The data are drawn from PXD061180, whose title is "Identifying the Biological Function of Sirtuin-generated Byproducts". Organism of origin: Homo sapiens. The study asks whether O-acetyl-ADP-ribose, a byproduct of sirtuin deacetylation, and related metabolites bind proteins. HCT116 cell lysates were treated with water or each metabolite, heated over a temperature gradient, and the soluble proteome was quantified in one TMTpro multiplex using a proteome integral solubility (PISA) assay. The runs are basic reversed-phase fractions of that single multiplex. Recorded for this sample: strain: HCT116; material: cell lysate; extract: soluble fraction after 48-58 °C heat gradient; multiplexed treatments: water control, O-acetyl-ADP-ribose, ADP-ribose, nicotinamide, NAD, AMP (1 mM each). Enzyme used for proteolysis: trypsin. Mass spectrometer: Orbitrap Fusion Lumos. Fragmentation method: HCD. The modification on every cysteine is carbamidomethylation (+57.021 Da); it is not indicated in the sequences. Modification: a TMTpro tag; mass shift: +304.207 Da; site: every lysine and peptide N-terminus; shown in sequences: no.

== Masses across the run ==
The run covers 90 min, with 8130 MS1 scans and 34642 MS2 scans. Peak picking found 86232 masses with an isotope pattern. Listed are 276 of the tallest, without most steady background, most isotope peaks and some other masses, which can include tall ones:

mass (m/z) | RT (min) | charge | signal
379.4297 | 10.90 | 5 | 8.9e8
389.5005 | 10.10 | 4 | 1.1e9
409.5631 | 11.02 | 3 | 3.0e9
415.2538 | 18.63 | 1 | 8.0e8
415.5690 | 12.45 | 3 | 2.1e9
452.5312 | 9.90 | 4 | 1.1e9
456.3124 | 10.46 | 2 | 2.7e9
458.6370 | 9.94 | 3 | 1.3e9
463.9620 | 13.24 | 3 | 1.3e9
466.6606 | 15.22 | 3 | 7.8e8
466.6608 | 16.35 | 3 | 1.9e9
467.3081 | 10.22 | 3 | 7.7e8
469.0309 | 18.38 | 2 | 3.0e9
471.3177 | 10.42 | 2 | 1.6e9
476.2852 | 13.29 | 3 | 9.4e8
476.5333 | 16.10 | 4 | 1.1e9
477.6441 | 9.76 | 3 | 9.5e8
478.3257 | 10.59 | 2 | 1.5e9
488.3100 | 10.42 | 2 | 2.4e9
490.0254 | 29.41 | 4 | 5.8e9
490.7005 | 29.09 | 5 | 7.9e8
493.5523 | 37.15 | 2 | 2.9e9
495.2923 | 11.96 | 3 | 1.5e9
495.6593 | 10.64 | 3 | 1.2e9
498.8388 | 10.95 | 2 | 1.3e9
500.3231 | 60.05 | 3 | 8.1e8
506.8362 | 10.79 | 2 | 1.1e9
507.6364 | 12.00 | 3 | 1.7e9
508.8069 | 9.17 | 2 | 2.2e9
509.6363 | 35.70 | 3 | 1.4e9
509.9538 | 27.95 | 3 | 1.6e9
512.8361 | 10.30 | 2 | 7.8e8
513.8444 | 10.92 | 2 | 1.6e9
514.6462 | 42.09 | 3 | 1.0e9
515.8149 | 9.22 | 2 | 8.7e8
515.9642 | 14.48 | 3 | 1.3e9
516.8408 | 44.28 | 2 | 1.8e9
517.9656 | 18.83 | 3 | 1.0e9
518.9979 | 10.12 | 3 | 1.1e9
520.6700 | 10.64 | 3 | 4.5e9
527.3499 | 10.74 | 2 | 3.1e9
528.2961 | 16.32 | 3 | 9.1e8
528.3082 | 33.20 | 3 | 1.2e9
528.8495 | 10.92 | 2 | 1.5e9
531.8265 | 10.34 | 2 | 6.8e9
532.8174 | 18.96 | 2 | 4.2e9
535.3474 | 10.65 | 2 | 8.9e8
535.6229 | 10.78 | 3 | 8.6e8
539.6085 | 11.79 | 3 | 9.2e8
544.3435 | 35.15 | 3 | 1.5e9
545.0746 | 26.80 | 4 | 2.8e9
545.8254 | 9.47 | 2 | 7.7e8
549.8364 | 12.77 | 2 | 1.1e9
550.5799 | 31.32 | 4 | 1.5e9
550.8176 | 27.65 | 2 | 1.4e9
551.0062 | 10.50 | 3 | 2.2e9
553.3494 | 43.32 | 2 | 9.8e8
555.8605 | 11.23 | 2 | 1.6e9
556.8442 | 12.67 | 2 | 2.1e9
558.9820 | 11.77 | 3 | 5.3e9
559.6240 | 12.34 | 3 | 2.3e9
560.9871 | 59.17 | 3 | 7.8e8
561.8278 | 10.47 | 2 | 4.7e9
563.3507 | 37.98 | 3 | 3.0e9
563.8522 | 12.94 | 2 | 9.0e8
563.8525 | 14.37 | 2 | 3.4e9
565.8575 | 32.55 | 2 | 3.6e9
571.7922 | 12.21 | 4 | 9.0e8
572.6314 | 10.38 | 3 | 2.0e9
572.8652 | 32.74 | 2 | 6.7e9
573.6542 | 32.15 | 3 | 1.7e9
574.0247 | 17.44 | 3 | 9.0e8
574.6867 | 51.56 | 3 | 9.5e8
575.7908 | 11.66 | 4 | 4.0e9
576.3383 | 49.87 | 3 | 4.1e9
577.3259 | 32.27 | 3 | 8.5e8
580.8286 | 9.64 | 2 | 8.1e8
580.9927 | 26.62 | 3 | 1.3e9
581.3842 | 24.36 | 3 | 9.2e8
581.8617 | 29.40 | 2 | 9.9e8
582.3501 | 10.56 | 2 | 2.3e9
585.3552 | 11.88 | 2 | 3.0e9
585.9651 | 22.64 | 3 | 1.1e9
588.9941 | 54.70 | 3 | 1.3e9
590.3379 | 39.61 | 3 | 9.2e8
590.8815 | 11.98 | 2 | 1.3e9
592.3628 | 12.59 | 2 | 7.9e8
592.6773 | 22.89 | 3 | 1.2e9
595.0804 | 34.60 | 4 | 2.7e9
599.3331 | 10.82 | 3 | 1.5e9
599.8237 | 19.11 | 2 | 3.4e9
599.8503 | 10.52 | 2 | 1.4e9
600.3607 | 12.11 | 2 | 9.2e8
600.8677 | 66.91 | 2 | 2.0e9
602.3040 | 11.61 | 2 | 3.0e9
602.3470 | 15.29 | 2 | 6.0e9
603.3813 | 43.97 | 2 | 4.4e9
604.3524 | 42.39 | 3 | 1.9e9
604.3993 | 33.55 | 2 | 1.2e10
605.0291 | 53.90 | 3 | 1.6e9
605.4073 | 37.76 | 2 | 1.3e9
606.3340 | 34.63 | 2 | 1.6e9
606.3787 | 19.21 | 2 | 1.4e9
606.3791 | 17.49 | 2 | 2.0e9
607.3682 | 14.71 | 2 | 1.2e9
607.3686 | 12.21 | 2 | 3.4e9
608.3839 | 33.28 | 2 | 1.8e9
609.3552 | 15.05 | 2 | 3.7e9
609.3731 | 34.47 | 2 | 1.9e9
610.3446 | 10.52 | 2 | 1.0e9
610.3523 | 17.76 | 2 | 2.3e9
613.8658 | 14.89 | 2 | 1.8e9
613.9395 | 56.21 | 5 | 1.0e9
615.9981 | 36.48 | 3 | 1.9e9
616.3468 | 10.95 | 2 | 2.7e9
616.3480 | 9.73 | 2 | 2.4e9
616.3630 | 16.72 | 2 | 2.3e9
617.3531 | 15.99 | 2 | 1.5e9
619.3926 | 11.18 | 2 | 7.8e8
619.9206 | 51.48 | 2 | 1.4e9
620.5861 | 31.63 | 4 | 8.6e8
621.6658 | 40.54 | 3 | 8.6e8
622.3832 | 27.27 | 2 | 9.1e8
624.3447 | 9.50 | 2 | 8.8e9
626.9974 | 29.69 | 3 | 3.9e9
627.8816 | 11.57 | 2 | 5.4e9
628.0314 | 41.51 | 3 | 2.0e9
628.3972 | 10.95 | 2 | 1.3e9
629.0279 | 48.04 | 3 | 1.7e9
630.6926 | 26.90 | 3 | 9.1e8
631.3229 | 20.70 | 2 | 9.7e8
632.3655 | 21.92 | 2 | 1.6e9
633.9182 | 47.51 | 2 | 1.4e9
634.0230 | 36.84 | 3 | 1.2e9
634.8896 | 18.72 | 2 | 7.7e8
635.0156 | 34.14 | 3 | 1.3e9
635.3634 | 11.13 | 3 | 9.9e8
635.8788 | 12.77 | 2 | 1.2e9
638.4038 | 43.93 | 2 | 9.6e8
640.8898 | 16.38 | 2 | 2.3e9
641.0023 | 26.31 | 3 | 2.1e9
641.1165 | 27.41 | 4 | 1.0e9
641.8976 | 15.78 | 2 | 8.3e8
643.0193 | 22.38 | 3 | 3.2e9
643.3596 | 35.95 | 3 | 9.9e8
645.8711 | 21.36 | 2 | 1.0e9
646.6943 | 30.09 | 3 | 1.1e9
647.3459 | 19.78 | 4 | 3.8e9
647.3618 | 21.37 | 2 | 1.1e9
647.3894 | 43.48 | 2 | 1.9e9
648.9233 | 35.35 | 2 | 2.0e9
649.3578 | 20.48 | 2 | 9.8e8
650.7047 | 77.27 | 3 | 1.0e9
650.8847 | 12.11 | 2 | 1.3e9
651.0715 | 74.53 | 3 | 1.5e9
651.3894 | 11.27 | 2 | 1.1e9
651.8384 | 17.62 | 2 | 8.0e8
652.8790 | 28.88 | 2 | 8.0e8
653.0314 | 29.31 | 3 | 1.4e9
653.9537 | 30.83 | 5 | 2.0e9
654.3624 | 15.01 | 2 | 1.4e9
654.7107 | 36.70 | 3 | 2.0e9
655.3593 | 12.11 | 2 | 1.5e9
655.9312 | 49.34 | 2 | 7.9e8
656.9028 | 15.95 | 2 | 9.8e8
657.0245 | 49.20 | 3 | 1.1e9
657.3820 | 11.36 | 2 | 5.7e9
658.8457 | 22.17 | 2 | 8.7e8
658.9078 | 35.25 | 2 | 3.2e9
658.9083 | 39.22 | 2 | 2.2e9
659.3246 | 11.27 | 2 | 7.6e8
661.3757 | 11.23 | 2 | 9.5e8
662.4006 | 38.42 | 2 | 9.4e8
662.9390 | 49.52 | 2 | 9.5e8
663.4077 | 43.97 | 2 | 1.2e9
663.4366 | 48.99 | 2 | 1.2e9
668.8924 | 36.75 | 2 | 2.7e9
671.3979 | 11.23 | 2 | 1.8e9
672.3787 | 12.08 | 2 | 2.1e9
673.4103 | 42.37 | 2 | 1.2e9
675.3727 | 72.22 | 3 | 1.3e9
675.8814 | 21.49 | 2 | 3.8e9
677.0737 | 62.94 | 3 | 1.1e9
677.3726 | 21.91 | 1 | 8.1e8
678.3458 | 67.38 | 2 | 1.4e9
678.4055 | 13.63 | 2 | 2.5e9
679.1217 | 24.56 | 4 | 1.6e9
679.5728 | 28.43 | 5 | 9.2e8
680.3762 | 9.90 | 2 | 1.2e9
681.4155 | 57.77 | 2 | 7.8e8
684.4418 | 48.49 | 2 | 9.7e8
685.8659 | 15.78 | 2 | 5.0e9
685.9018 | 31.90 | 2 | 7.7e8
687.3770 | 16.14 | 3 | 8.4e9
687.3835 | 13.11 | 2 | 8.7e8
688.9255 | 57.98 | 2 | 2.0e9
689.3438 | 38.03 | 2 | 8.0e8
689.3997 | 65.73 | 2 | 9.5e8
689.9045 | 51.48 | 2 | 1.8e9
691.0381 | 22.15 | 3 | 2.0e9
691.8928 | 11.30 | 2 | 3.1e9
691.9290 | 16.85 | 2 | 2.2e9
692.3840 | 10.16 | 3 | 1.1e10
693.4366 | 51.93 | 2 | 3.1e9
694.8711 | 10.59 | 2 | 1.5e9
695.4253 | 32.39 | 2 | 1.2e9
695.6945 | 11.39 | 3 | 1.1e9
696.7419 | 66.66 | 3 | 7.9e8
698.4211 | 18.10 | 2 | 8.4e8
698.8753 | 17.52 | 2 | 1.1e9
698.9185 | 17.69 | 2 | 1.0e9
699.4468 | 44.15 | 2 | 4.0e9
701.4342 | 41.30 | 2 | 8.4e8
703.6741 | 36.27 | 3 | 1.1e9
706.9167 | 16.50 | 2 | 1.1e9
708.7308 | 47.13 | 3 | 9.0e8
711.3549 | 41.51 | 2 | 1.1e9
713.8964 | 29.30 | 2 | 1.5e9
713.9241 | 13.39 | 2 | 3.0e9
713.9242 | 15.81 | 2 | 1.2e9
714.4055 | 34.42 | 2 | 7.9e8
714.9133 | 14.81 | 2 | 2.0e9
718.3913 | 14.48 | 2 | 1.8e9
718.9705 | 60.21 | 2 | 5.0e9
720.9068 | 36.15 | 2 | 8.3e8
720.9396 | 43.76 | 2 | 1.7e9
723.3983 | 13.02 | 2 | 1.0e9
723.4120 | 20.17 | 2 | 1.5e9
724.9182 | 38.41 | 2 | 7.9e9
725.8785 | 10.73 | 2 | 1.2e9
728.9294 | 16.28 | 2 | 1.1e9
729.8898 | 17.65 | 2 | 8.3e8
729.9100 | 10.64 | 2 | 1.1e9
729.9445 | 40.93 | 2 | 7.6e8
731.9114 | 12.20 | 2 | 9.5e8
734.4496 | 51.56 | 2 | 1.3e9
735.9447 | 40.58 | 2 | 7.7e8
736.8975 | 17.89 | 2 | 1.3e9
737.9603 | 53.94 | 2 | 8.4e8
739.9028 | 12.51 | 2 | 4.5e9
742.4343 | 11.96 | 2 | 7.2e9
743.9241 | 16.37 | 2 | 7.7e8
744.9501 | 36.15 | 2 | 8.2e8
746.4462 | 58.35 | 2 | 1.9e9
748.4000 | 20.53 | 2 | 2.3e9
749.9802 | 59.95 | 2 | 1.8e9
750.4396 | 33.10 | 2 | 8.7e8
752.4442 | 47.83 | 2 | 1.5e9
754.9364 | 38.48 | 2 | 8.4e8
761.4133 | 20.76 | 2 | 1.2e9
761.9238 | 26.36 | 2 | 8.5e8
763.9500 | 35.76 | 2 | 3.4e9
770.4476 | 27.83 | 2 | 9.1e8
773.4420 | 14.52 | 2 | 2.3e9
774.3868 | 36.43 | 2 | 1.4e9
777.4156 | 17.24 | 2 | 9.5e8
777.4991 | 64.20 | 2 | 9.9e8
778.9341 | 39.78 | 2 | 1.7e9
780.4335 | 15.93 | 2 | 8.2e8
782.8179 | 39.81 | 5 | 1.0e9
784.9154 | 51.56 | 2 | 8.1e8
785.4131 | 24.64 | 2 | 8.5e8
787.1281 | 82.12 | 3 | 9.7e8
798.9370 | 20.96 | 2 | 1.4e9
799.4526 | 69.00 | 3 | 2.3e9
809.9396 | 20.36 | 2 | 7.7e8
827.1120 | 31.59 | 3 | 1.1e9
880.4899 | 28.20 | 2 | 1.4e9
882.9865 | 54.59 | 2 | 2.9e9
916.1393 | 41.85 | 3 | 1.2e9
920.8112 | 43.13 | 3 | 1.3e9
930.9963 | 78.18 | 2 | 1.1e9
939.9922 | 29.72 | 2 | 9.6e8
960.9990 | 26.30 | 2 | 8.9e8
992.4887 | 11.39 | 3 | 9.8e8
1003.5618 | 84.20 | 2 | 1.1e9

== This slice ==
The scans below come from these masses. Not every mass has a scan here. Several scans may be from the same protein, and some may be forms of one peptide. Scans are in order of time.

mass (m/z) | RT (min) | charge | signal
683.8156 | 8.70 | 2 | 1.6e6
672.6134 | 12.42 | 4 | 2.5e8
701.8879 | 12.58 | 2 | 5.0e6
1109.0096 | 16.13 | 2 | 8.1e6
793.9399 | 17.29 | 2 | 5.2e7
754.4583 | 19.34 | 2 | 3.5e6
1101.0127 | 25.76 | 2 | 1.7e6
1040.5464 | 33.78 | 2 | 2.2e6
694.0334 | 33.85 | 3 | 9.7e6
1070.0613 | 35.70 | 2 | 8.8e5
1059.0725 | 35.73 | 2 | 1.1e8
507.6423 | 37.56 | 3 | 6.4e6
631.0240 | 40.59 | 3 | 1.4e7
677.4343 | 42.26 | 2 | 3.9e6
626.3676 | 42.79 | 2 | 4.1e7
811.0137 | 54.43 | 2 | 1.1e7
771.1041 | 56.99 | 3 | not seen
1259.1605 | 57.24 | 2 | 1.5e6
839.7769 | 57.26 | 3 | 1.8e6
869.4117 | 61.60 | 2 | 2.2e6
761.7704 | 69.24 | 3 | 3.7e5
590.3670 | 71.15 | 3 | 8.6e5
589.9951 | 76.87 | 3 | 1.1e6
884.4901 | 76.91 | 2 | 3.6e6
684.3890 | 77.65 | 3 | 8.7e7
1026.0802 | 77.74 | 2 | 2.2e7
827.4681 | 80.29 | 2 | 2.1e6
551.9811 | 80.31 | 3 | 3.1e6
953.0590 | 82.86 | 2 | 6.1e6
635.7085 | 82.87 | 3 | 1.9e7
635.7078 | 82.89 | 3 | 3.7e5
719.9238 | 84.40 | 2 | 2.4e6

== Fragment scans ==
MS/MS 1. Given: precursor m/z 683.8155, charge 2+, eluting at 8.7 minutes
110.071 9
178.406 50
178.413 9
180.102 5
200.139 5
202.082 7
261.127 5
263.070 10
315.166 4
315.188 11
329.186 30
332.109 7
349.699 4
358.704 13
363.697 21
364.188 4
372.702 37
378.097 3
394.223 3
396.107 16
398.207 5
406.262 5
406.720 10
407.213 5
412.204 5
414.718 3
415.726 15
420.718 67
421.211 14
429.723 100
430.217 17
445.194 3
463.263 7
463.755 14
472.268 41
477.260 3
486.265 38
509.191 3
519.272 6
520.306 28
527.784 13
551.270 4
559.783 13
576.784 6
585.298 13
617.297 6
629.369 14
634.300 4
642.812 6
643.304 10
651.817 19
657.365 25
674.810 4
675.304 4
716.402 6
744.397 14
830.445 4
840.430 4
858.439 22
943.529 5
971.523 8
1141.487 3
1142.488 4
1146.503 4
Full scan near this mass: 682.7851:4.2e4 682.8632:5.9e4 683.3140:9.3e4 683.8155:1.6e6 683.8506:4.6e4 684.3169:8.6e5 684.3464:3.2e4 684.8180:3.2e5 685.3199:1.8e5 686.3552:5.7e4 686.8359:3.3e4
Interpretation: TNHSNIM(+15.99)DD
How sure: 0.99
Competing matches: none
From: COP9 signalosome complex subunit 2 (COPS2, P61201)
Peak annotations: [(110.071, "immonium H"), (202.082, "int. SN"), (261.127, "int. IM(+15.99)"), (263.070, "int. M(+15.99)D"), (315.166, "int. SNI"), (332.109, "y3-CH4SO+"), (363.697, "b4-H2O++"), (364.188, "b4-NH3++"), (372.702, "b4++"), (378.097, "y3-H2O+"), (396.107, "y3+"), (406.262, "b1+"), (420.718, "b5-H2O++"), (421.211, "b5-NH3++"), (429.723, "b5++"), (445.194, "y4-CH4SO+"), (477.260, "b6-H2O++"), (486.265, "b6++"), (509.191, "y4+"), (520.306, "b2+"), (551.270, "b7-NH3++"), (559.783, "b7++"), (617.297, "b8++"), (629.369, "a3+"), (651.817, "p-CH4SO++"), (657.365, "b3+"), (674.810, "p-H2O++"), (675.304, "p-NH3++"), (716.402, "a4+"), (744.397, "b4+"), (830.445, "a5+"), (840.430, "b5-H2O+"), (858.439, "b5+"), (943.529, "a6+"), (971.523, "b6+")]

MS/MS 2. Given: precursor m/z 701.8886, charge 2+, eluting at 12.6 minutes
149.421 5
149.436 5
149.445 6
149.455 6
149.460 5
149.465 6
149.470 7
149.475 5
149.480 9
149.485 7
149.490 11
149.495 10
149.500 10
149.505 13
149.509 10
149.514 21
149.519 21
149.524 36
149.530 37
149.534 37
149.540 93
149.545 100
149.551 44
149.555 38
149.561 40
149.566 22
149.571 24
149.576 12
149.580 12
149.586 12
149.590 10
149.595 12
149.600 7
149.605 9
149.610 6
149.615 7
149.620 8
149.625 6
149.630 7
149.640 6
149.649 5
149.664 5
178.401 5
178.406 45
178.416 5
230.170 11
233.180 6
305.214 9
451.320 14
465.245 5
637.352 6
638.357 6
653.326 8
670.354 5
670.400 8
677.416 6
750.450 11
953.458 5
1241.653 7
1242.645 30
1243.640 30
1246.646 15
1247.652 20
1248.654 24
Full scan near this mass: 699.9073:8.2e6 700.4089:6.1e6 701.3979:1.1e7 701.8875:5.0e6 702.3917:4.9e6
Interpretation: none found

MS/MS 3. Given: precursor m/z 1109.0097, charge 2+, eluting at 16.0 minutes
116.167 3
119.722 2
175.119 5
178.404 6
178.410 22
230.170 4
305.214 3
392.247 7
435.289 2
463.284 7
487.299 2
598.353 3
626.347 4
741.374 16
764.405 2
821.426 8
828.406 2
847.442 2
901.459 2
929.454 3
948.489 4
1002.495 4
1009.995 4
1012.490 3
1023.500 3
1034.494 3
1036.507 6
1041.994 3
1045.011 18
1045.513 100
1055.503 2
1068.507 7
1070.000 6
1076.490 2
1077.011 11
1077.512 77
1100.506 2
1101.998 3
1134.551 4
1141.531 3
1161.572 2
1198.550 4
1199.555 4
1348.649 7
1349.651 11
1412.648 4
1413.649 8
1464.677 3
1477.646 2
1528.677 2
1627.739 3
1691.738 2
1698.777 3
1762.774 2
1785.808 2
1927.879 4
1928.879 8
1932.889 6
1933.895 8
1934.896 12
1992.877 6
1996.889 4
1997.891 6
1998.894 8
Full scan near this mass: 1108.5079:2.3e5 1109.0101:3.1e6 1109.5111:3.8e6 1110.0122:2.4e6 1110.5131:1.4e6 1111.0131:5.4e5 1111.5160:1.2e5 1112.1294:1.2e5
Interpretation: SAYDSTM(+15.99)ETM(+15.99)NYAQIR
How sure: 0.90
Competing matches: none
From: ATP-citrate synthase (ACLY, P53396)
Peak annotations: [(175.119, "y1+"), (305.214, "intact tag"), (392.247, "b1+"), (435.289, "a2+"), (463.284, "b2+"), (487.299, "y4+"), (598.353, "a3+"), (626.347, "b3+"), (741.374, "b4+"), (764.405, "y6+"), (828.406, "b5+"), (847.442, "y7-CH4SO+"), (901.459, "a6+"), (929.454, "b6+"), (948.489, "y8-CH4SO+"), (1012.490, "y8+"), (1076.490, "b7+"), (1077.011, "p-CH4SO++"), (1100.506, "p-NH3++"), (1141.531, "y9+"), (1412.648, "y12-CH4SO+")]

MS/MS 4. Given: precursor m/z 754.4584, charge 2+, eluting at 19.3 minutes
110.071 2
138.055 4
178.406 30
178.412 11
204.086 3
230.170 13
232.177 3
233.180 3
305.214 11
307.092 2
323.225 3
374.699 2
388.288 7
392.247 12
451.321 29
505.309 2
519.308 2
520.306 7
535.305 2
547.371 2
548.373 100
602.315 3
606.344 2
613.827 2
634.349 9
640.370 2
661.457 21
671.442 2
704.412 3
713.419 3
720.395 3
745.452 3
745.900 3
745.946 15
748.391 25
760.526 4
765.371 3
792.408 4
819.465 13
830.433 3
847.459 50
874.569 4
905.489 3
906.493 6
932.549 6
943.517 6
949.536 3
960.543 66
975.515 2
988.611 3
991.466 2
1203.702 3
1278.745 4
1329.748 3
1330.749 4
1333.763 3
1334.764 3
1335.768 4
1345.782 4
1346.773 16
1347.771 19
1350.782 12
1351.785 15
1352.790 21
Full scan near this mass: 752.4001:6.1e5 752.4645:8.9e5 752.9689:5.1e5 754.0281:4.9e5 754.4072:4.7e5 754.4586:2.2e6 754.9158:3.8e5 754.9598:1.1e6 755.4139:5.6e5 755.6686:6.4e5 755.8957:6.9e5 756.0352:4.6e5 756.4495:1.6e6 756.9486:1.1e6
Interpretation: SQNNVLPK
How sure: 0.99
Competing matches: none
From: Probable helicase senataxin (SETX, Q7Z333)
Peak annotations: [(305.214, "intact tag"), (392.247, "b1+"), (451.321, "y1+"), (520.306, "b2+"), (548.373, "y2+"), (634.349, "b3+"), (661.457, "y3+"), (720.395, "a4+"), (745.452, "p-H2O++"), (745.946, "p-NH3++"), (748.391, "b4+"), (760.526, "y4+"), (819.465, "a5+"), (830.433, "b5-NH3+"), (847.459, "b5+"), (874.569, "y5+"), (932.549, "a6+"), (943.517, "b6-NH3+"), (960.543, "b6+"), (988.611, "y6+")]

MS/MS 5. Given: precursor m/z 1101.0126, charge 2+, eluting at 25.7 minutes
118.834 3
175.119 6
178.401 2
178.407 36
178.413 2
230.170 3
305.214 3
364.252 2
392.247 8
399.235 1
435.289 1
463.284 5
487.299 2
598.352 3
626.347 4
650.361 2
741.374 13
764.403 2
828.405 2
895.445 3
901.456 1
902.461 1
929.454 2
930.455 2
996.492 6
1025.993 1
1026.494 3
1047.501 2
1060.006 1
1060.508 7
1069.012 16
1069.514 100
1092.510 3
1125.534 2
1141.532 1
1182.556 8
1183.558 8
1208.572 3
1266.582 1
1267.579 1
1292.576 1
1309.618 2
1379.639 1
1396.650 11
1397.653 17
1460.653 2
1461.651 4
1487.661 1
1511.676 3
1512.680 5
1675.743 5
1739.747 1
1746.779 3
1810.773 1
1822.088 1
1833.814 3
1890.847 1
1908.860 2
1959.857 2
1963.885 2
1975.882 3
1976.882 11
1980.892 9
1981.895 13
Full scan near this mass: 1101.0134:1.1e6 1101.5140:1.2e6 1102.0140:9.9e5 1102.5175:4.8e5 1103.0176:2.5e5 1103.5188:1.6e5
Against scan 3, the neutral mass is about 15.99 Da lighter. Shared peaks include scan 3's b2+, b3+, b4+, b5+, b6+, y1+, y4+ and y6+. Shifted by that mass: scan 3's y8+ to 996.492, y9+ to 1125.534.
Interpretation: SAYDSTM(+15.99)ETMNYAQIR
How sure: 0.99
Competing matches: none
From: ATP-citrate synthase (ACLY, P53396)
Peak annotations: [(175.119, "y1+"), (305.214, "intact tag"), (364.252, "a1+"), (392.247, "b1+"), (399.235, "y3-NH3+"), (435.289, "a2+"), (463.284, "b2+"), (487.299, "y4+"), (598.352, "a3+"), (626.347, "b3+"), (650.361, "y5+"), (741.374, "b4+"), (764.403, "y6+"), (828.405, "b5+"), (895.445, "y7+"), (901.456, "a6+"), (902.461, "a6+ isotope"), (929.454, "b6+"), (930.455, "b6+ isotope"), (996.492, "y8+"), (1069.012, "p-CH4SO++"), (1125.534, "y9+"), (1141.532, "b8-CH4SO+"), (1208.572, "y10-CH4SO+"), (1309.618, "y11-CH4SO+"), (1396.650, "y12-CH4SO+"), (1397.653, "y12-CH4SO+ isotope"), (1460.653, "y12+"), (1487.661, "b11-CH4SO+"), (1511.676, "y13-CH4SO+"), (1512.680, "y13-CH4SO+ isotope")]

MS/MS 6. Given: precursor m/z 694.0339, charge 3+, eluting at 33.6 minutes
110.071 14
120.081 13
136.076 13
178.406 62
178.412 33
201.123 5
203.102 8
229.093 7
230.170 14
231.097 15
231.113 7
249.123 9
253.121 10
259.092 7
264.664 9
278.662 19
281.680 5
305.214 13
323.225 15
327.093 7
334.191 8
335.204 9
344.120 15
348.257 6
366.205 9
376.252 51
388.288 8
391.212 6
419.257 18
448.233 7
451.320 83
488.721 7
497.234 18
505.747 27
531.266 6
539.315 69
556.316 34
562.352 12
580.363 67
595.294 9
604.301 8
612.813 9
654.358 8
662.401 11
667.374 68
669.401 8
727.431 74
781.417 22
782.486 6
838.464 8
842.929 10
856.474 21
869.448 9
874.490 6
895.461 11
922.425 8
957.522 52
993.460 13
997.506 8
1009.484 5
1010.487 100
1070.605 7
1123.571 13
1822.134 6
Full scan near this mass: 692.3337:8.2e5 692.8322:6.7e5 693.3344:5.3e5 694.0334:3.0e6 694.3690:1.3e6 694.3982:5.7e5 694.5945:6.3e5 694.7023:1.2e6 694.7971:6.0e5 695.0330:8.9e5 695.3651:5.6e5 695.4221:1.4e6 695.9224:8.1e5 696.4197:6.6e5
Interpretation: AYQNNDITEFEK
How sure: 0.99
Competing matches: none
From: COP9 signalosome complex subunit 2 (COPS2, P61201)
Peak annotations: [(120.081, "immonium F"), (136.076, "immonium Y"), (203.102, "int. TE-CO"), (229.093, "int. NN"), (231.097, "int. TE"), (281.680, "y2-H2O++"), (305.214, "intact tag"), (344.120, "int. NND"), (348.257, "a1+"), (376.252, "b1+"), (451.320, "y1+"), (539.315, "b2+"), (562.352, "y2-H2O+"), (580.363, "y2+"), (667.374, "b3+"), (727.431, "y3+"), (781.417, "b4+"), (838.464, "y4-H2O+"), (856.474, "y4+"), (895.461, "b5+"), (957.522, "y5+"), (993.460, "b6-NH3+"), (1010.487, "b6+"), (1070.605, "y6+"), (1123.571, "b7+")]

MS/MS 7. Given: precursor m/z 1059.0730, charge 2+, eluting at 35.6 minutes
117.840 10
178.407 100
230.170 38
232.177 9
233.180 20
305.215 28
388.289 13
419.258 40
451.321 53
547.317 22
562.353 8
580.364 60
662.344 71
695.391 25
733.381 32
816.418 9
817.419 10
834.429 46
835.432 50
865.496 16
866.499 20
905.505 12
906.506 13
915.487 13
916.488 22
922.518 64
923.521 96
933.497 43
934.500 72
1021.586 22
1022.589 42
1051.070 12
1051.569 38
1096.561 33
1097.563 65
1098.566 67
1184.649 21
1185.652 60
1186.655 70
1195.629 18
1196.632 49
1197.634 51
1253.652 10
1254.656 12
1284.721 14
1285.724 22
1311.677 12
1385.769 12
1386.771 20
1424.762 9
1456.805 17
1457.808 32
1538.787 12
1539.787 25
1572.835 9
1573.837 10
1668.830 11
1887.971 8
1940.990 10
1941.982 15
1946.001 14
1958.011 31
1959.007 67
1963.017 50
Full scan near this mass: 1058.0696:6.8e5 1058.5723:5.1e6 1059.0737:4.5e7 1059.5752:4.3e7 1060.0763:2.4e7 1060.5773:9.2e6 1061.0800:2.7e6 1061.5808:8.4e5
Interpretation: NQDATVYVGGLDEK
How sure: 0.99
Competing matches: none
From: Splicing factor 3B subunit 4 (SF3B4, Q15427)
Peak annotations: [(305.215, "intact tag"), (419.258, "b1+"), (451.321, "y1+"), (547.317, "b2+"), (562.353, "y2-H2O+"), (580.364, "y2+"), (662.344, "b3+"), (695.391, "y3+"), (733.381, "b4+"), (816.418, "b5-H2O+"), (834.429, "b5+"), (865.496, "y5+"), (905.505, "a6+"), (906.506, "a6+ isotope"), (915.487, "b6-H2O+"), (922.518, "y6+"), (933.497, "b6+"), (1021.586, "y7+"), (1096.561, "b7+"), (1184.649, "y8+"), (1195.629, "b8+")]

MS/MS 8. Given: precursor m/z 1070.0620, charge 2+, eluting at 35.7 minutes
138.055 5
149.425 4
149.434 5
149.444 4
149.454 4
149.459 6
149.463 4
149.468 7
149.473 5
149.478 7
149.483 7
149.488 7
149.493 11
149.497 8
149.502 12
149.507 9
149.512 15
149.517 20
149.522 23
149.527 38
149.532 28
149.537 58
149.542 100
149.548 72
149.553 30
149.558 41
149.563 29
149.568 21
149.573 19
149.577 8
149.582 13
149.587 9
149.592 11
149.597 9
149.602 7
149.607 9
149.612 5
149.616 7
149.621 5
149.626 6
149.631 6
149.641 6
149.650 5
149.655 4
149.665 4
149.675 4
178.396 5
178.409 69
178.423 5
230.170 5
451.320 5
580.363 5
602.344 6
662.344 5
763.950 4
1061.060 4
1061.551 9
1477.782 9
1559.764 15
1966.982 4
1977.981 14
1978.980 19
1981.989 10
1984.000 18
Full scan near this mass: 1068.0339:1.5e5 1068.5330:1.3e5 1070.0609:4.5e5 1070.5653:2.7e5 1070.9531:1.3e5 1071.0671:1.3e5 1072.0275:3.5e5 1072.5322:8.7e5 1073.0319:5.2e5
Interpretation: unknown

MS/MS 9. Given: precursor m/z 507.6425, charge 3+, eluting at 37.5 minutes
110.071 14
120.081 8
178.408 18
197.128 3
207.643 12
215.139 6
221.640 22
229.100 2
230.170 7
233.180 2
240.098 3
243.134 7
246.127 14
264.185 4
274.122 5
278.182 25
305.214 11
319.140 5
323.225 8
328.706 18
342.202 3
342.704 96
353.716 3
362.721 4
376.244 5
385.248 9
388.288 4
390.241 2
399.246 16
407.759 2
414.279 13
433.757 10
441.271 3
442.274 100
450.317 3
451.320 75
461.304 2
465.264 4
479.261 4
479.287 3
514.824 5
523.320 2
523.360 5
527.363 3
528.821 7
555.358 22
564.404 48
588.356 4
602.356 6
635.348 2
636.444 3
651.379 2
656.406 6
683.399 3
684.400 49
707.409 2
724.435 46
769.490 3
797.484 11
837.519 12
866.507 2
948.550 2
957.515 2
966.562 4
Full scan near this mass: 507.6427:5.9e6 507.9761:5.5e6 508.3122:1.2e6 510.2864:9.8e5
Interpretation: HIEMAALK
How sure: 0.85
Competing matches: none
From: Probable helicase senataxin (SETX, Q7Z333)
Peak annotations: [(110.071, "immonium H"), (215.139, "int. IE-CO"), (221.640, "b1++"), (243.134, "int. IE"), (274.122, "int. MAA"), (278.182, "b2++"), (305.214, "intact tag"), (342.704, "b3++"), (414.279, "a1+"), (442.274, "b1+"), (451.320, "y1+"), (479.261, "b6++"), (527.363, "a2+"), (555.358, "b2+"), (564.404, "y2+"), (656.406, "a3+"), (684.400, "b3+"), (837.519, "y5+"), (948.550, "y6-H2O+"), (957.515, "b6+"), (966.562, "y6+")]

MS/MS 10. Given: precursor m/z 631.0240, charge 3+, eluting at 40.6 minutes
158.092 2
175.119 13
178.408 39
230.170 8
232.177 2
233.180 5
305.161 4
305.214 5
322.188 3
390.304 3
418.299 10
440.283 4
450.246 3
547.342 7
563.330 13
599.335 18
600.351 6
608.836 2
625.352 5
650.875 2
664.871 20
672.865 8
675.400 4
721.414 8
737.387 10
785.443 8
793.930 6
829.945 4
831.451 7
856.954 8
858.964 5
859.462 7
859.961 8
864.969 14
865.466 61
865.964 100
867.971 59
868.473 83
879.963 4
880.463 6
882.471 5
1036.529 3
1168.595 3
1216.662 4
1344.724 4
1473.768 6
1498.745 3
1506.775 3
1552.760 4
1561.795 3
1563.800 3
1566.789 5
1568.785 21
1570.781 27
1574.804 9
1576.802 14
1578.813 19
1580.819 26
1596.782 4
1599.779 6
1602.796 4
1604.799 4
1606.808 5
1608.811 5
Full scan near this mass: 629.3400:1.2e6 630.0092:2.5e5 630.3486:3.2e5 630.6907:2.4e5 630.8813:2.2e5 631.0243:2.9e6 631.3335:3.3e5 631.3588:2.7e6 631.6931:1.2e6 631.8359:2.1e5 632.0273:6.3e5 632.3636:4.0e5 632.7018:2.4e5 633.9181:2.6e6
Interpretation: no reliable match

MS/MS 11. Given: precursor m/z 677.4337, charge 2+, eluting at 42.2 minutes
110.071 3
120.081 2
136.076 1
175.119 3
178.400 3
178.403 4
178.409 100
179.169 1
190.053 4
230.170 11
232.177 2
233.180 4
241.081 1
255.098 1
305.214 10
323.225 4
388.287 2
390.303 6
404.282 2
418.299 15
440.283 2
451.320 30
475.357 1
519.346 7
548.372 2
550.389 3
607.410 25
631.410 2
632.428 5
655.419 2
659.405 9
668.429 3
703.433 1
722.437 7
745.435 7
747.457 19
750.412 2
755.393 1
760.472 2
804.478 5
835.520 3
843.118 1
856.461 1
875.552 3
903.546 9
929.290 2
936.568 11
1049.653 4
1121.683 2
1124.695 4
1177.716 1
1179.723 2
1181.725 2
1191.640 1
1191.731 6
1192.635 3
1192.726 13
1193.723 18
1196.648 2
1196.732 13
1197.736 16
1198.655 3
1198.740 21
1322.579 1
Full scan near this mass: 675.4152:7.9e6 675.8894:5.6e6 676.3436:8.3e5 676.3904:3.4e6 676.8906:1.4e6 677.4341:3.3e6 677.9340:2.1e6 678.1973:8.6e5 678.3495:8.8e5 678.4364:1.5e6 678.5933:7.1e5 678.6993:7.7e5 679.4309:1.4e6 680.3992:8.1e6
Interpretation: LTLDGVK
How sure: 0.99
Competing matches: none
From: ATP-citrate synthase (ACLY, P53396)
Peak annotations: [(305.214, "intact tag"), (390.303, "a1+"), (418.299, "b1+"), (451.320, "y1+"), (519.346, "b2+"), (550.389, "y2+"), (607.410, "y3+"), (632.428, "b3+"), (668.429, "p-H2O++"), (722.437, "y4+"), (747.457, "b4+"), (804.478, "b5+"), (835.520, "y5+"), (875.552, "a6+"), (903.546, "b6+"), (936.568, "y6+")]

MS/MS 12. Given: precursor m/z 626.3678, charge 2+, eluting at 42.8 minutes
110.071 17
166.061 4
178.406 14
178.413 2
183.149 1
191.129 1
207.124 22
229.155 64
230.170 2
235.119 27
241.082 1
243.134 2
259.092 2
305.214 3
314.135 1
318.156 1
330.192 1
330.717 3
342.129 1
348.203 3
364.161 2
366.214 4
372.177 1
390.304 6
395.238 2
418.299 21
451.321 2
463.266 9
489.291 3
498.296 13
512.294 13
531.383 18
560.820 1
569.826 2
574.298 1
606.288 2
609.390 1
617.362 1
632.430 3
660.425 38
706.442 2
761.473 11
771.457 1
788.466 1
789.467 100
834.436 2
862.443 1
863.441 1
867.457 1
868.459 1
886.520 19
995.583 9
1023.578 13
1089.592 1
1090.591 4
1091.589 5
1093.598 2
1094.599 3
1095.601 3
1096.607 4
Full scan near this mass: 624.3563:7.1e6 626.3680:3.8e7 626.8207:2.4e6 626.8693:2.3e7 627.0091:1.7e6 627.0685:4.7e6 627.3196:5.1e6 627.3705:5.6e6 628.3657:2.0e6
Interpretation: ILEEPHPL
How sure: 0.99
Competing matches: none
From: Regulator of G-protein signaling 10 (RGS10, O43665)
Peak annotations: [(110.071, "immonium H"), (207.124, "int. PH-CO"), (229.155, "y2+"), (235.119, "int. PH"), (241.082, "int. EE-H2O"), (243.134, "int. LE"), (259.092, "int. EE"), (305.214, "intact tag"), (348.203, "y3-H2O+"), (364.161, "int. EPH"), (366.214, "y3+"), (372.177, "int. LEE"), (390.304, "a1+"), (418.299, "b1+"), (463.266, "y4+"), (512.294, "b6++"), (531.383, "b2+"), (560.820, "b7++"), (574.298, "y5-H2O+"), (617.362, "p-H2O++"), (632.430, "a3+"), (660.425, "b3+"), (761.473, "a4+"), (771.457, "b4-H2O+"), (789.467, "b4+"), (834.436, "y7+"), (886.520, "b5+"), (995.583, "a6+"), (1023.578, "b6+")]

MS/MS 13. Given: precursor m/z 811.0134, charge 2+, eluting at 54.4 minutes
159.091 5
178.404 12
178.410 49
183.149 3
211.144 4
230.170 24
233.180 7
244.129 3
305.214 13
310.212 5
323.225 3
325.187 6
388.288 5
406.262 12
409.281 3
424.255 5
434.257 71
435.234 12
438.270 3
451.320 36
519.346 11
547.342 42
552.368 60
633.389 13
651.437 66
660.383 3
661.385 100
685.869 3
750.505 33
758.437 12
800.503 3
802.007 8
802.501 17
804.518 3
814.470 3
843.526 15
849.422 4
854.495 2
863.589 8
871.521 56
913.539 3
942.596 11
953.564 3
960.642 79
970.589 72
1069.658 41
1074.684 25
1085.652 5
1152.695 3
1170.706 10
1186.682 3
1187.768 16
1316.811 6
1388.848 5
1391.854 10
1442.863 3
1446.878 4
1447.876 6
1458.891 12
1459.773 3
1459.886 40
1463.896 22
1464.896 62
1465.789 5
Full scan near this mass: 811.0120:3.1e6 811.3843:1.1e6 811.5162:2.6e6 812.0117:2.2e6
Interpretation: EINPLVVTK
How sure: 0.99
Competing matches: none
From: ATP-citrate synthase (ACLY, P53396)
Peak annotations: [(183.149, "int. PL-CO"), (211.144, "int. PL"), (305.214, "intact tag"), (310.212, "int. PLV"), (325.187, "int. INP"), (406.262, "a1+"), (409.281, "int. PLVV"), (424.255, "int. NPLV"), (434.257, "b1+"), (438.270, "int. INPL"), (451.320, "y1+"), (519.346, "a2+"), (547.342, "b2+"), (552.368, "y2+"), (633.389, "a3+"), (651.437, "y3+"), (661.385, "b3+"), (750.505, "y4+"), (758.437, "b4+"), (802.007, "p-H2O++"), (802.501, "p-NH3++"), (843.526, "a5+"), (854.495, "b5-NH3+"), (863.589, "y5+"), (871.521, "b5+"), (942.596, "a6+"), (953.564, "b6-NH3+"), (960.642, "y6+"), (970.589, "b6+"), (1069.658, "b7+"), (1074.684, "y7+"), (1152.695, "b8-H2O+"), (1170.706, "b8+"), (1187.768, "y8+")]

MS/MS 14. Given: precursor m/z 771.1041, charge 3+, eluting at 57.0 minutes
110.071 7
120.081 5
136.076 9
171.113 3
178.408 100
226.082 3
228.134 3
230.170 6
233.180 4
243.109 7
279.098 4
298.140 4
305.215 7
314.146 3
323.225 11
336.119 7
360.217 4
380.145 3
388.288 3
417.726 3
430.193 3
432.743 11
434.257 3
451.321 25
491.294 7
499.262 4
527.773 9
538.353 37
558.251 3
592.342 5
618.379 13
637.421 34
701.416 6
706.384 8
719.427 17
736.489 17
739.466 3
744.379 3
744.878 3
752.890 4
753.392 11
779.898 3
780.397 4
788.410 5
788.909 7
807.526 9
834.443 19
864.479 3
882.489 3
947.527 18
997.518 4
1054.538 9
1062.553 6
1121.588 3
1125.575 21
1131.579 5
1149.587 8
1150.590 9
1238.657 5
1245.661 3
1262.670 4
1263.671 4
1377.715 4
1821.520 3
Interpretation: WTNQLN(+0.98)SLNQAVVSK
How sure: 0.99
Competing matches: none
From: COP9 signalosome complex subunit 2 (COPS2, P61201)
Peak annotations: [(305.215, "intact tag"), (314.146, "int. NQA"), (430.193, "int. N(+0.98)SLN"), (451.321, "y1+"), (491.294, "b1+"), (538.353, "y2+"), (592.342, "b2+"), (637.421, "y3+"), (706.384, "b3+"), (736.489, "y4+"), (807.526, "y5+"), (834.443, "b4+"), (947.527, "b5+"), (1062.553, "b6+"), (1121.588, "a7+"), (1131.579, "b7-H2O+"), (1149.587, "b7+"), (1150.590, "b7+ isotope"), (1262.670, "b8+"), (1263.671, "b8+ isotope")]

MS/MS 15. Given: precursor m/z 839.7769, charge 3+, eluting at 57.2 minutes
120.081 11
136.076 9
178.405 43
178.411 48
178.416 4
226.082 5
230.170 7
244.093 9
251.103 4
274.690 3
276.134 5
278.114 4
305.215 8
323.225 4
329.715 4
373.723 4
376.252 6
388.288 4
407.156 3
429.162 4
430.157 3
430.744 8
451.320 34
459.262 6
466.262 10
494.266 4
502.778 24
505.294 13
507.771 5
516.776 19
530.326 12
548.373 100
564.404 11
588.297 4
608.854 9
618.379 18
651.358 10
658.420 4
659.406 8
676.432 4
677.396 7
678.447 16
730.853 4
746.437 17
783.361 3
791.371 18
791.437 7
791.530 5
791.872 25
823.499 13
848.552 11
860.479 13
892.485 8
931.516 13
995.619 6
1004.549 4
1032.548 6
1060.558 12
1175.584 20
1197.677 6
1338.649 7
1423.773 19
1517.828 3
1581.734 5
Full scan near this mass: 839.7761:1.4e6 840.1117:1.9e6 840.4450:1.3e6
Interpretation: AEIQNAEDYNEIFQPK
How sure: 0.99
Competing matches: none
From: Katanin p80 WD40 repeat-containing subunit B1 (KATNB1, Q9BVA0)
Peak annotations: [(120.081, "immonium F"), (136.076, "immonium Y"), (226.082, "int. NE-H2O"), (244.093, "int. NE"), (274.690, "y2++"), (276.134, "int. FQ"), (278.114, "int. YN"), (305.215, "intact tag"), (376.252, "b1+"), (407.156, "int. YNE"), (430.157, "int. NAED"), (451.320, "y1+"), (505.294, "b2+"), (548.373, "y2+"), (618.379, "b3+"), (658.420, "y3-H2O+"), (659.406, "y3-NH3+"), (676.432, "y3+"), (746.437, "b4+"), (823.499, "y4+"), (860.479, "b5+"), (931.516, "b6+"), (1060.558, "b7+"), (1175.584, "b8+"), (1338.649, "b9+"), (1581.734, "b11+")]

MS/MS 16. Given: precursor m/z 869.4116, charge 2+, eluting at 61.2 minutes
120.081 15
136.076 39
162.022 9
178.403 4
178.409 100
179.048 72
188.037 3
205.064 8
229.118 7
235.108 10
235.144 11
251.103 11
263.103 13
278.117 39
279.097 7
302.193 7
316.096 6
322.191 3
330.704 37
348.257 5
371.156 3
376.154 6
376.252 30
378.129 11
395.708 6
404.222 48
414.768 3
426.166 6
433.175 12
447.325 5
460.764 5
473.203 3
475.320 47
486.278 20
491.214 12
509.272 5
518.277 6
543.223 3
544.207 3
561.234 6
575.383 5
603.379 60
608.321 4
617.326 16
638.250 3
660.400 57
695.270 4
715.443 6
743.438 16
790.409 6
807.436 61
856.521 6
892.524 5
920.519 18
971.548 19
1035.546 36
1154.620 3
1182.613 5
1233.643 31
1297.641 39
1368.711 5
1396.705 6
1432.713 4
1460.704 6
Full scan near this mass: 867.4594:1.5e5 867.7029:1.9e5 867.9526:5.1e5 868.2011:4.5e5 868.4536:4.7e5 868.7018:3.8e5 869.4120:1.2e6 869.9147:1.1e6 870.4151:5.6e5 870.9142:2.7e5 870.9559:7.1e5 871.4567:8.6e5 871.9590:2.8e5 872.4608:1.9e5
Interpretation: AVQGM(+15.99)LDFDYVC
How sure: 0.99
Competing matches: none
From: ATP-citrate synthase (ACLY, P53396)
Peak annotations: [(120.081, "immonium F"), (136.076, "immonium Y"), (179.048, "y1+"), (205.064, "int. GM(+15.99)"), (229.118, "int. LD"), (235.108, "int. DF-CO"), (251.103, "int. DY-CO"), (263.103, "int. DF"), (278.117, "y2+"), (279.097, "int. DY"), (348.257, "a1+"), (376.154, "int. M(+15.99)LD"), (376.252, "b1+"), (378.129, "int. DFD"), (426.166, "int. FDY"), (433.175, "int. GM(+15.99)LD"), (447.325, "a2+"), (475.320, "b2+"), (491.214, "int. LDFD"), (575.383, "a3+"), (603.379, "b3+"), (660.400, "b4+"), (743.438, "b5-CH4SO+"), (790.409, "b5-NH3+"), (807.436, "b5+"), (856.521, "b6-CH4SO+"), (892.524, "a6+"), (920.519, "b6+"), (971.548, "b7-CH4SO+"), (1035.546, "b7+"), (1154.620, "a8+"), (1182.613, "b8+"), (1233.643, "b9-CH4SO+"), (1297.641, "b9+"), (1396.705, "b10-CH4SO+"), (1432.713, "a10+"), (1460.704, "b10+")]

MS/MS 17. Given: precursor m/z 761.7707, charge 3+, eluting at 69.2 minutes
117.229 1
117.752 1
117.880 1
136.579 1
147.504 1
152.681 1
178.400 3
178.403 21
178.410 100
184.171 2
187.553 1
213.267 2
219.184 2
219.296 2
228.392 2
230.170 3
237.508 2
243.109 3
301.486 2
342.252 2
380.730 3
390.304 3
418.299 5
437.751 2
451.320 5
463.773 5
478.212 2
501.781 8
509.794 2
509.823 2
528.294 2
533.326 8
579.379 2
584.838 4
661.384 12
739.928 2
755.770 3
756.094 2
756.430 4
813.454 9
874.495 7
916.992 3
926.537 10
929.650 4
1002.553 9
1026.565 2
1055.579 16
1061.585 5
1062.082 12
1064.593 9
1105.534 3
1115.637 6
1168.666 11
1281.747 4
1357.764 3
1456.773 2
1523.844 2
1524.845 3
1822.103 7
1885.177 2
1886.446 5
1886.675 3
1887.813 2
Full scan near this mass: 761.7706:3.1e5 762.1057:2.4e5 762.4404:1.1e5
Interpretation: IDQVNQLLELD(-18.01)HQK
How sure: 0.85
Competing matches: none
From: COP9 signalosome complex subunit 2 (COPS2, P61201)
Peak annotations: [(390.304, "a1+"), (418.299, "b1+"), (451.320, "y1+"), (463.773, "y5++"), (528.294, "y6++"), (533.326, "b2+"), (579.379, "y2+"), (584.838, "y7++"), (661.384, "b3+"), (755.770, "p-H2O+++"), (756.094, "p-NH3+++"), (756.430, "p-NH3+++ isotope"), (813.454, "y4+"), (874.495, "b5+"), (916.992, "b13++"), (926.537, "y5+"), (1002.553, "b6+"), (1055.579, "y6+"), (1115.637, "b7+"), (1168.666, "y7+"), (1281.747, "y8+"), (1357.764, "b9+"), (1523.844, "y10+"), (1524.845, "y10+ isotope")]

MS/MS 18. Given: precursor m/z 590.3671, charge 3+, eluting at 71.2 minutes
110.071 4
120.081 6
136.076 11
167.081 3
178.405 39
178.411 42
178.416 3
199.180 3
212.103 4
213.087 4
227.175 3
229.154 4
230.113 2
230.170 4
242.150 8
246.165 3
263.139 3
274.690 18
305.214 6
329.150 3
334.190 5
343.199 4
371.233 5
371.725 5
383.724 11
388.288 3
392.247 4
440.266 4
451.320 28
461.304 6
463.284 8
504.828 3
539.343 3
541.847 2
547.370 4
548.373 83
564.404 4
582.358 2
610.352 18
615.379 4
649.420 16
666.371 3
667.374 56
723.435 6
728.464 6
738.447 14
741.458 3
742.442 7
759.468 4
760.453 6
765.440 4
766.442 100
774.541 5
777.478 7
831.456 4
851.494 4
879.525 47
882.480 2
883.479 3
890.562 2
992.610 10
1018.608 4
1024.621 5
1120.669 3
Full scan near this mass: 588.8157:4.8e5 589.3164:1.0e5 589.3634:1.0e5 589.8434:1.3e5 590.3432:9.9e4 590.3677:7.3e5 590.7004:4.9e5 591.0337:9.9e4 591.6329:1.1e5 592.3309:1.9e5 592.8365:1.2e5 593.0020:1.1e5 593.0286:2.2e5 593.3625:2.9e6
Interpretation: SAFGVILQTPK
How sure: 0.99
Competing matches: none
From: Splicing factor 3B subunit 4 (SF3B4, Q15427)
Peak annotations: [(120.081, "immonium F"), (199.180, "int. IL-CO"), (212.103, "int. QT-H2O"), (227.175, "int. IL"), (230.113, "int. QT"), (242.150, "int. LQ"), (274.690, "y2++"), (305.214, "intact tag"), (343.199, "int. LQT"), (392.247, "b1+"), (451.320, "y1+"), (463.284, "b2+"), (548.373, "y2+"), (582.358, "a3+"), (610.352, "b3+"), (649.420, "y3+"), (667.374, "b4+"), (738.447, "a5+"), (759.468, "y4-H2O+"), (760.453, "y4-NH3+"), (766.442, "b5+"), (777.478, "y4+"), (879.525, "b6+"), (890.562, "y5+"), (992.610, "b7+"), (1120.669, "b8+")]

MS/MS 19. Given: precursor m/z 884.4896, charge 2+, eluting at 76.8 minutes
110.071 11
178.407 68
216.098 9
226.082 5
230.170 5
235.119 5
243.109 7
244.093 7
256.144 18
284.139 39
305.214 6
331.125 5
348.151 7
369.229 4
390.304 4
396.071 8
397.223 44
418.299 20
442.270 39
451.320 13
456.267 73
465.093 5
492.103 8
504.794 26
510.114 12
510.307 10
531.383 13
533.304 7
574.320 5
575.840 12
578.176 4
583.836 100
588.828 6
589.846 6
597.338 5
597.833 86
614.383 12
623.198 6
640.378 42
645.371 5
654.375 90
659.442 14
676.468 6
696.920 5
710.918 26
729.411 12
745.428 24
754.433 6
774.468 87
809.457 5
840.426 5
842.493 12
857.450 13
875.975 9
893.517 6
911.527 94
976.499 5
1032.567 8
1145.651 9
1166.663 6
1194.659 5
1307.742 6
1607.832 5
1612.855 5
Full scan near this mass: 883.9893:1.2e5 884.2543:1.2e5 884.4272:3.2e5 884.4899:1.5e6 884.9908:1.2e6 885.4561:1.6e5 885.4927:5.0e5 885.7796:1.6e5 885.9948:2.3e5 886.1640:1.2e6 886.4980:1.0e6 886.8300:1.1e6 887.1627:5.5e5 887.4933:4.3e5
Interpretation: LLQDHPWLLSQN
How sure: 0.99
Competing matches: none
From: ATP-citrate synthase (ACLY, P53396)
Peak annotations: [(110.071, "immonium H"), (216.098, "int. SQ"), (235.119, "int. HP"), (243.109, "y2-H2O+"), (244.093, "y2-NH3+"), (256.144, "int. PW-CO"), (284.139, "int. PW"), (305.214, "intact tag"), (331.125, "y3-NH3+"), (348.151, "y3+"), (390.304, "a1+"), (397.223, "int. PWL"), (418.299, "b1+"), (504.794, "b6++"), (510.307, "int. PWLL"), (531.383, "b2+"), (574.320, "y5+"), (588.828, "b7-H2O++"), (597.338, "int. PWLLS"), (597.833, "b7++"), (645.371, "b8-H2O++"), (654.375, "b8++"), (659.442, "b3+"), (710.918, "b9++"), (745.428, "b10-H2O++"), (754.433, "b10++"), (774.468, "b4+"), (809.457, "b11-H2O++"), (840.426, "y7-NH3+"), (857.450, "y7+"), (875.975, "p-NH3++"), (893.517, "b5-H2O+"), (911.527, "b5+"), (976.499, "y8-H2O+"), (1166.663, "a7+"), (1194.659, "b7+"), (1307.742, "b8+")]

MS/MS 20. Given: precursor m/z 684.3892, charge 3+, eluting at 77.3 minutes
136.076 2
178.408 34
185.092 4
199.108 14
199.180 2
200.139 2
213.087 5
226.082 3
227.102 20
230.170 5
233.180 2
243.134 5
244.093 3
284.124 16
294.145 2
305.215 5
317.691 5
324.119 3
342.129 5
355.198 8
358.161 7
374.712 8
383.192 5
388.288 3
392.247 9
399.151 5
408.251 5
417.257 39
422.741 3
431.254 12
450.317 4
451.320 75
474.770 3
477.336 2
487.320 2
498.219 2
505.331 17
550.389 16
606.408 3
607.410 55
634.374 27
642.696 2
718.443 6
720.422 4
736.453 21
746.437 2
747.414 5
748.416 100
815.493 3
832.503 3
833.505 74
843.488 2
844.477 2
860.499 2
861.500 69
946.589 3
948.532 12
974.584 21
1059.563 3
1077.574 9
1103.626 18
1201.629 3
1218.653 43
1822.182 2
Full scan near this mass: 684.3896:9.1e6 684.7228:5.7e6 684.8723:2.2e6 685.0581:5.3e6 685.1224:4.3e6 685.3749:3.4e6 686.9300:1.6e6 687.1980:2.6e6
Interpretation: SLENLLEDPEGVK
How sure: 0.99
Competing matches: none
From: Regulator of G-protein signaling 10 (RGS10, O43665)
Peak annotations: [(185.092, "int. DP-CO"), (199.108, "int. PE-CO"), (213.087, "int. DP"), (226.082, "int. EN-H2O"), (227.102, "int. PE"), (243.134, "int. LE"), (244.093, "int. EN"), (284.124, "int. PEG"), (305.215, "intact tag"), (324.119, "int. EDP-H2O"), (342.129, "int. EDP"), (358.161, "int. LED"), (383.192, "int. PEGV"), (392.247, "b1+"), (399.151, "int. DPEG"), (408.251, "y5-H2O++"), (417.257, "y5++"), (451.320, "y1+"), (474.770, "y6++"), (477.336, "a2+"), (487.320, "b2-H2O+"), (505.331, "b2+"), (550.389, "y2+"), (607.410, "y3+"), (634.374, "b3+"), (718.443, "y4-H2O+"), (720.422, "a4+"), (736.453, "y4+"), (748.416, "b4+"), (815.493, "y5-H2O+"), (833.505, "y5+"), (843.488, "b5-H2O+"), (844.477, "b5-NH3+"), (861.500, "b5+"), (946.589, "a6+"), (948.532, "y6+"), (974.584, "b6+"), (1059.563, "y7-H2O+"), (1077.574, "y7+"), (1103.626, "b7+"), (1201.629, "b8-NH3+"), (1218.653, "b8+")]

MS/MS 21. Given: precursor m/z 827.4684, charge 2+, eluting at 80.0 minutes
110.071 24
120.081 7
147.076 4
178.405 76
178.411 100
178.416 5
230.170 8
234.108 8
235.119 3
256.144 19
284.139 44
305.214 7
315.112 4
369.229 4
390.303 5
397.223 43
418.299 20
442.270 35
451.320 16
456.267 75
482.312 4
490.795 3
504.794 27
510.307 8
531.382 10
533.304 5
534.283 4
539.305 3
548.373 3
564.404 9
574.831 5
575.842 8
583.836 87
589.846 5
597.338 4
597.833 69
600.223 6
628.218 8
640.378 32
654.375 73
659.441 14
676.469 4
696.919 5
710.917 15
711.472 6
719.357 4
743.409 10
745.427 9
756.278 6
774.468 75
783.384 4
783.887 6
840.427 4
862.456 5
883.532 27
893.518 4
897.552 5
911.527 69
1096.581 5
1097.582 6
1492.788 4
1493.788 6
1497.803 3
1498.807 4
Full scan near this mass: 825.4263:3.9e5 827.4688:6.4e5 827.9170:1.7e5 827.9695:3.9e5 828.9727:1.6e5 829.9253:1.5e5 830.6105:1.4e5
Relative to scan 19, this peptide measures about 114.04 Da lighter. Shared peaks include scan 19's b2+, b3+, b4+, b5+, b6++, b7++, b8++ and b9++. Shifted by that mass: scan 19's y3+ to 234.108 (y2+ here), y7+ to 743.409 (y6+ here).
Interpretation: LLQDHPWLLSQ
How sure: 0.99
Competing matches: none
From: ATP-citrate synthase (ACLY, P53396)
Peak annotations: [(110.071, "immonium H"), (147.076, "y1+"), (234.108, "y2+"), (235.119, "int. HP"), (256.144, "int. PW-CO"), (284.139, "int. PW"), (305.214, "intact tag"), (390.303, "a1+"), (397.223, "int. PWL"), (418.299, "b1+"), (442.270, "y4-H2O+"), (456.267, "b5++"), (504.794, "b6++"), (510.307, "int. PWLL"), (531.382, "b2+"), (534.283, "int. HPWL"), (597.338, "int. PWLLS"), (597.833, "b7++"), (654.375, "b8++"), (659.441, "b3+"), (710.917, "b9++"), (743.409, "y6+"), (745.427, "b10-H2O++"), (774.468, "b4+"), (862.456, "y7-H2O+"), (883.532, "a5+"), (893.518, "b5-H2O+"), (911.527, "b5+")]

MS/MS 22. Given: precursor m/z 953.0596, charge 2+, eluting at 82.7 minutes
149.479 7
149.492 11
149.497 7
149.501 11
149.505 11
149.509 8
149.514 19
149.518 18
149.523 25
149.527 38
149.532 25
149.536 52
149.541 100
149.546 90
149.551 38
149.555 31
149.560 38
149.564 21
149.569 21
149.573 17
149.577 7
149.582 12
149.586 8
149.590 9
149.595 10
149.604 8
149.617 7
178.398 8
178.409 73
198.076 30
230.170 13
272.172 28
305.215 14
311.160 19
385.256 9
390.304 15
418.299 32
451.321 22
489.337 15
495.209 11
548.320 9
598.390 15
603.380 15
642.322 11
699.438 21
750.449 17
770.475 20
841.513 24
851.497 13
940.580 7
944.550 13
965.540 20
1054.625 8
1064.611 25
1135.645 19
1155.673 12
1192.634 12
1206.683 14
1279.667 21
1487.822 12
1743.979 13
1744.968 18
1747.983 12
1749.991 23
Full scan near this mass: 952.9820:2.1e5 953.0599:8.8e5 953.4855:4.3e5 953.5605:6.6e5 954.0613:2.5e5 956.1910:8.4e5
Interpretation: IANFTNVAATFK
How sure: 0.99
Competing matches: none
From: ATP-citrate synthase (ACLY, P53396)
Peak annotations: [(305.215, "intact tag"), (390.304, "a1+"), (418.299, "b1+"), (451.321, "y1+"), (489.337, "b2+"), (598.390, "y2+"), (603.380, "b3+"), (699.438, "y3+"), (750.449, "b4+"), (770.475, "y4+"), (841.513, "y5+"), (851.497, "b5+"), (940.580, "y6+"), (944.550, "p-NH3++"), (965.540, "b6+"), (1054.625, "y7+"), (1064.611, "b7+"), (1135.645, "b8+"), (1155.673, "y8+"), (1206.683, "b9+"), (1487.822, "y11+")]

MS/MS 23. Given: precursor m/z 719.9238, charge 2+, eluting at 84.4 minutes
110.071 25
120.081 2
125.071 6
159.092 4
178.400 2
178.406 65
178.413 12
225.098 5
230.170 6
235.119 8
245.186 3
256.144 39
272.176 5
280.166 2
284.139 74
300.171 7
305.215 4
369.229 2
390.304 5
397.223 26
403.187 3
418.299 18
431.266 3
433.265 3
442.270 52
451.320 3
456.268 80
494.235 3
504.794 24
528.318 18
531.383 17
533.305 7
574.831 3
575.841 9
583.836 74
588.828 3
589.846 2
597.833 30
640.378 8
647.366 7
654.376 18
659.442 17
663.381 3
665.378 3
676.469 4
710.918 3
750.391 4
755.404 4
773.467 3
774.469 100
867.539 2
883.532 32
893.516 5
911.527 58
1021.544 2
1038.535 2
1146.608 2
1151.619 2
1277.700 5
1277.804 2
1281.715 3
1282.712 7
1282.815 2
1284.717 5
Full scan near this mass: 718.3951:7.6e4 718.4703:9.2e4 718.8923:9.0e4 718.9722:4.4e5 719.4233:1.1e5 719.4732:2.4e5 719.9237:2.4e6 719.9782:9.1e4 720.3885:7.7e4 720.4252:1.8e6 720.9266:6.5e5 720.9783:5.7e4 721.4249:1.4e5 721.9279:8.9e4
Compared with scan 21, this peptide measures about 215.09 Da lighter. The peaks in common include that scan's b2+, b3+, b4+, b5+, b5++, b6++, b7++ and b8++. Moved by the same mass: that scan's y6+ to 528.318 (y4+ here).
Interpretation: LLQDHPWLL
How sure: 0.99
Competing matches: none
From: ATP-citrate synthase (ACLY, P53396)
Peak annotations: [(110.071, "immonium H"), (159.092, "immonium W"), (235.119, "int. HP"), (245.186, "y2+"), (256.144, "int. PW-CO"), (272.176, "int. WL-CO"), (284.139, "int. PW"), (300.171, "int. WL"), (305.215, "intact tag"), (390.304, "a1+"), (397.223, "int. PWL"), (418.299, "b1+"), (431.266, "y3+"), (456.268, "b5++"), (494.235, "int. LQDH"), (504.794, "b6++"), (528.318, "y4+"), (531.383, "b2+"), (588.828, "b7-H2O++"), (597.833, "b7++"), (654.376, "b8++"), (659.442, "b3+"), (665.378, "y5+"), (710.918, "p-H2O++"), (774.469, "b4+"), (883.532, "a5+"), (893.516, "b5-H2O+"), (911.527, "b5+"), (1021.544, "y8+")]

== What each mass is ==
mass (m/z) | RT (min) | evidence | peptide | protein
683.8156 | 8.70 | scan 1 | TNHSNIM(+15.99)DD | COPS2
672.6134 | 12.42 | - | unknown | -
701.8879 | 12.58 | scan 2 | unknown | -
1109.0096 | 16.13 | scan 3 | SAYDSTM(+15.99)ETM(+15.99)NYAQIR | ACLY
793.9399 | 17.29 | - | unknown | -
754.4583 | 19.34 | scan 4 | SQNNVLPK | SETX
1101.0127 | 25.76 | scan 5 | SAYDSTM(+15.99)ETMNYAQIR | ACLY
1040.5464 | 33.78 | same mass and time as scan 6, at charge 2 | AYQNNDITEFEK | COPS2
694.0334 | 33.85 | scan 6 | AYQNNDITEFEK | COPS2
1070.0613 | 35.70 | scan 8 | unknown | -
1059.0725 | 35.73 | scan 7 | NQDATVYVGGLDEK | SF3B4
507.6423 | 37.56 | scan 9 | HIEMAALK | SETX
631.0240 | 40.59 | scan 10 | unknown | -
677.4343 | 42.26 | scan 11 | LTLDGVK | ACLY
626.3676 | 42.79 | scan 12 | ILEEPHPL | RGS10
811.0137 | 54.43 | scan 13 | EINPLVVTK | ACLY
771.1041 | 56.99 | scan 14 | WTNQLN(+0.98)SLNQAVVSK | COPS2
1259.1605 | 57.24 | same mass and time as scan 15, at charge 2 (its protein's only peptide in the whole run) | AEIQNAEDYNEIFQPK | KATNB1 (rests on one peptide)
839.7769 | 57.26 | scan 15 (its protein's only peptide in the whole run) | AEIQNAEDYNEIFQPK | KATNB1 (rests on one peptide)
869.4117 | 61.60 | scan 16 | AVQGM(+15.99)LDFDYVC | ACLY
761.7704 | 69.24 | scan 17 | IDQVNQLLELD(-18.01)HQK | COPS2
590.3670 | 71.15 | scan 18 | SAFGVILQTPK | SF3B4
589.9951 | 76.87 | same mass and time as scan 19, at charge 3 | LLQDHPWLLSQN | ACLY
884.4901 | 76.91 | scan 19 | LLQDHPWLLSQN | ACLY
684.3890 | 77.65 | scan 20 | SLENLLEDPEGVK | RGS10
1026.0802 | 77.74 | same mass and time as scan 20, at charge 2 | SLENLLEDPEGVK | RGS10
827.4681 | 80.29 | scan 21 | LLQDHPWLLSQ | ACLY
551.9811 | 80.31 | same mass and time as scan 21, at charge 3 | LLQDHPWLLSQ | ACLY
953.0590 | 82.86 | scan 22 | IANFTNVAATFK | ACLY
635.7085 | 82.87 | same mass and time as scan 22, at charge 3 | IANFTNVAATFK | ACLY
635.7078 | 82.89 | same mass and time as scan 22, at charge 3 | IANFTNVAATFK | ACLY
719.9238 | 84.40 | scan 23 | LLQDHPWLL | ACLY

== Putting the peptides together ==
- Scans 1, 6, 14 and 17: 4 peptides of COP9 signalosome complex subunit 2 (COPS2, P61201). These scans cover residues 317-328, 332-340, 402-415 and 427-441 of its 443 residues.
- Scans 3, 5, 11, 13, 16, 19, 21, 22 and 23: 8 peptides of ATP-citrate synthase (ACLY, P53396). These scans cover residues 43-54, 76-82, 201-209, 344-355, 508-519 and 577-592 of its 1101 residues.
- Scans 4 and 9: 2 peptides of Probable helicase senataxin (SETX, Q7Z333). These scans cover residues 858-865 and 1474-1481 of its 2677 residues.
- Scans 7 and 18: 2 peptides of Splicing factor 3B subunit 4 (SF3B4, Q15427). These scans cover residues 10-23 and 121-131 of its 424 residues.
- Scans 12 and 20: 2 peptides of Regulator of G-protein signaling 10 (RGS10, O43665). These scans cover residues 41-53 and 118-125 of its 181 residues.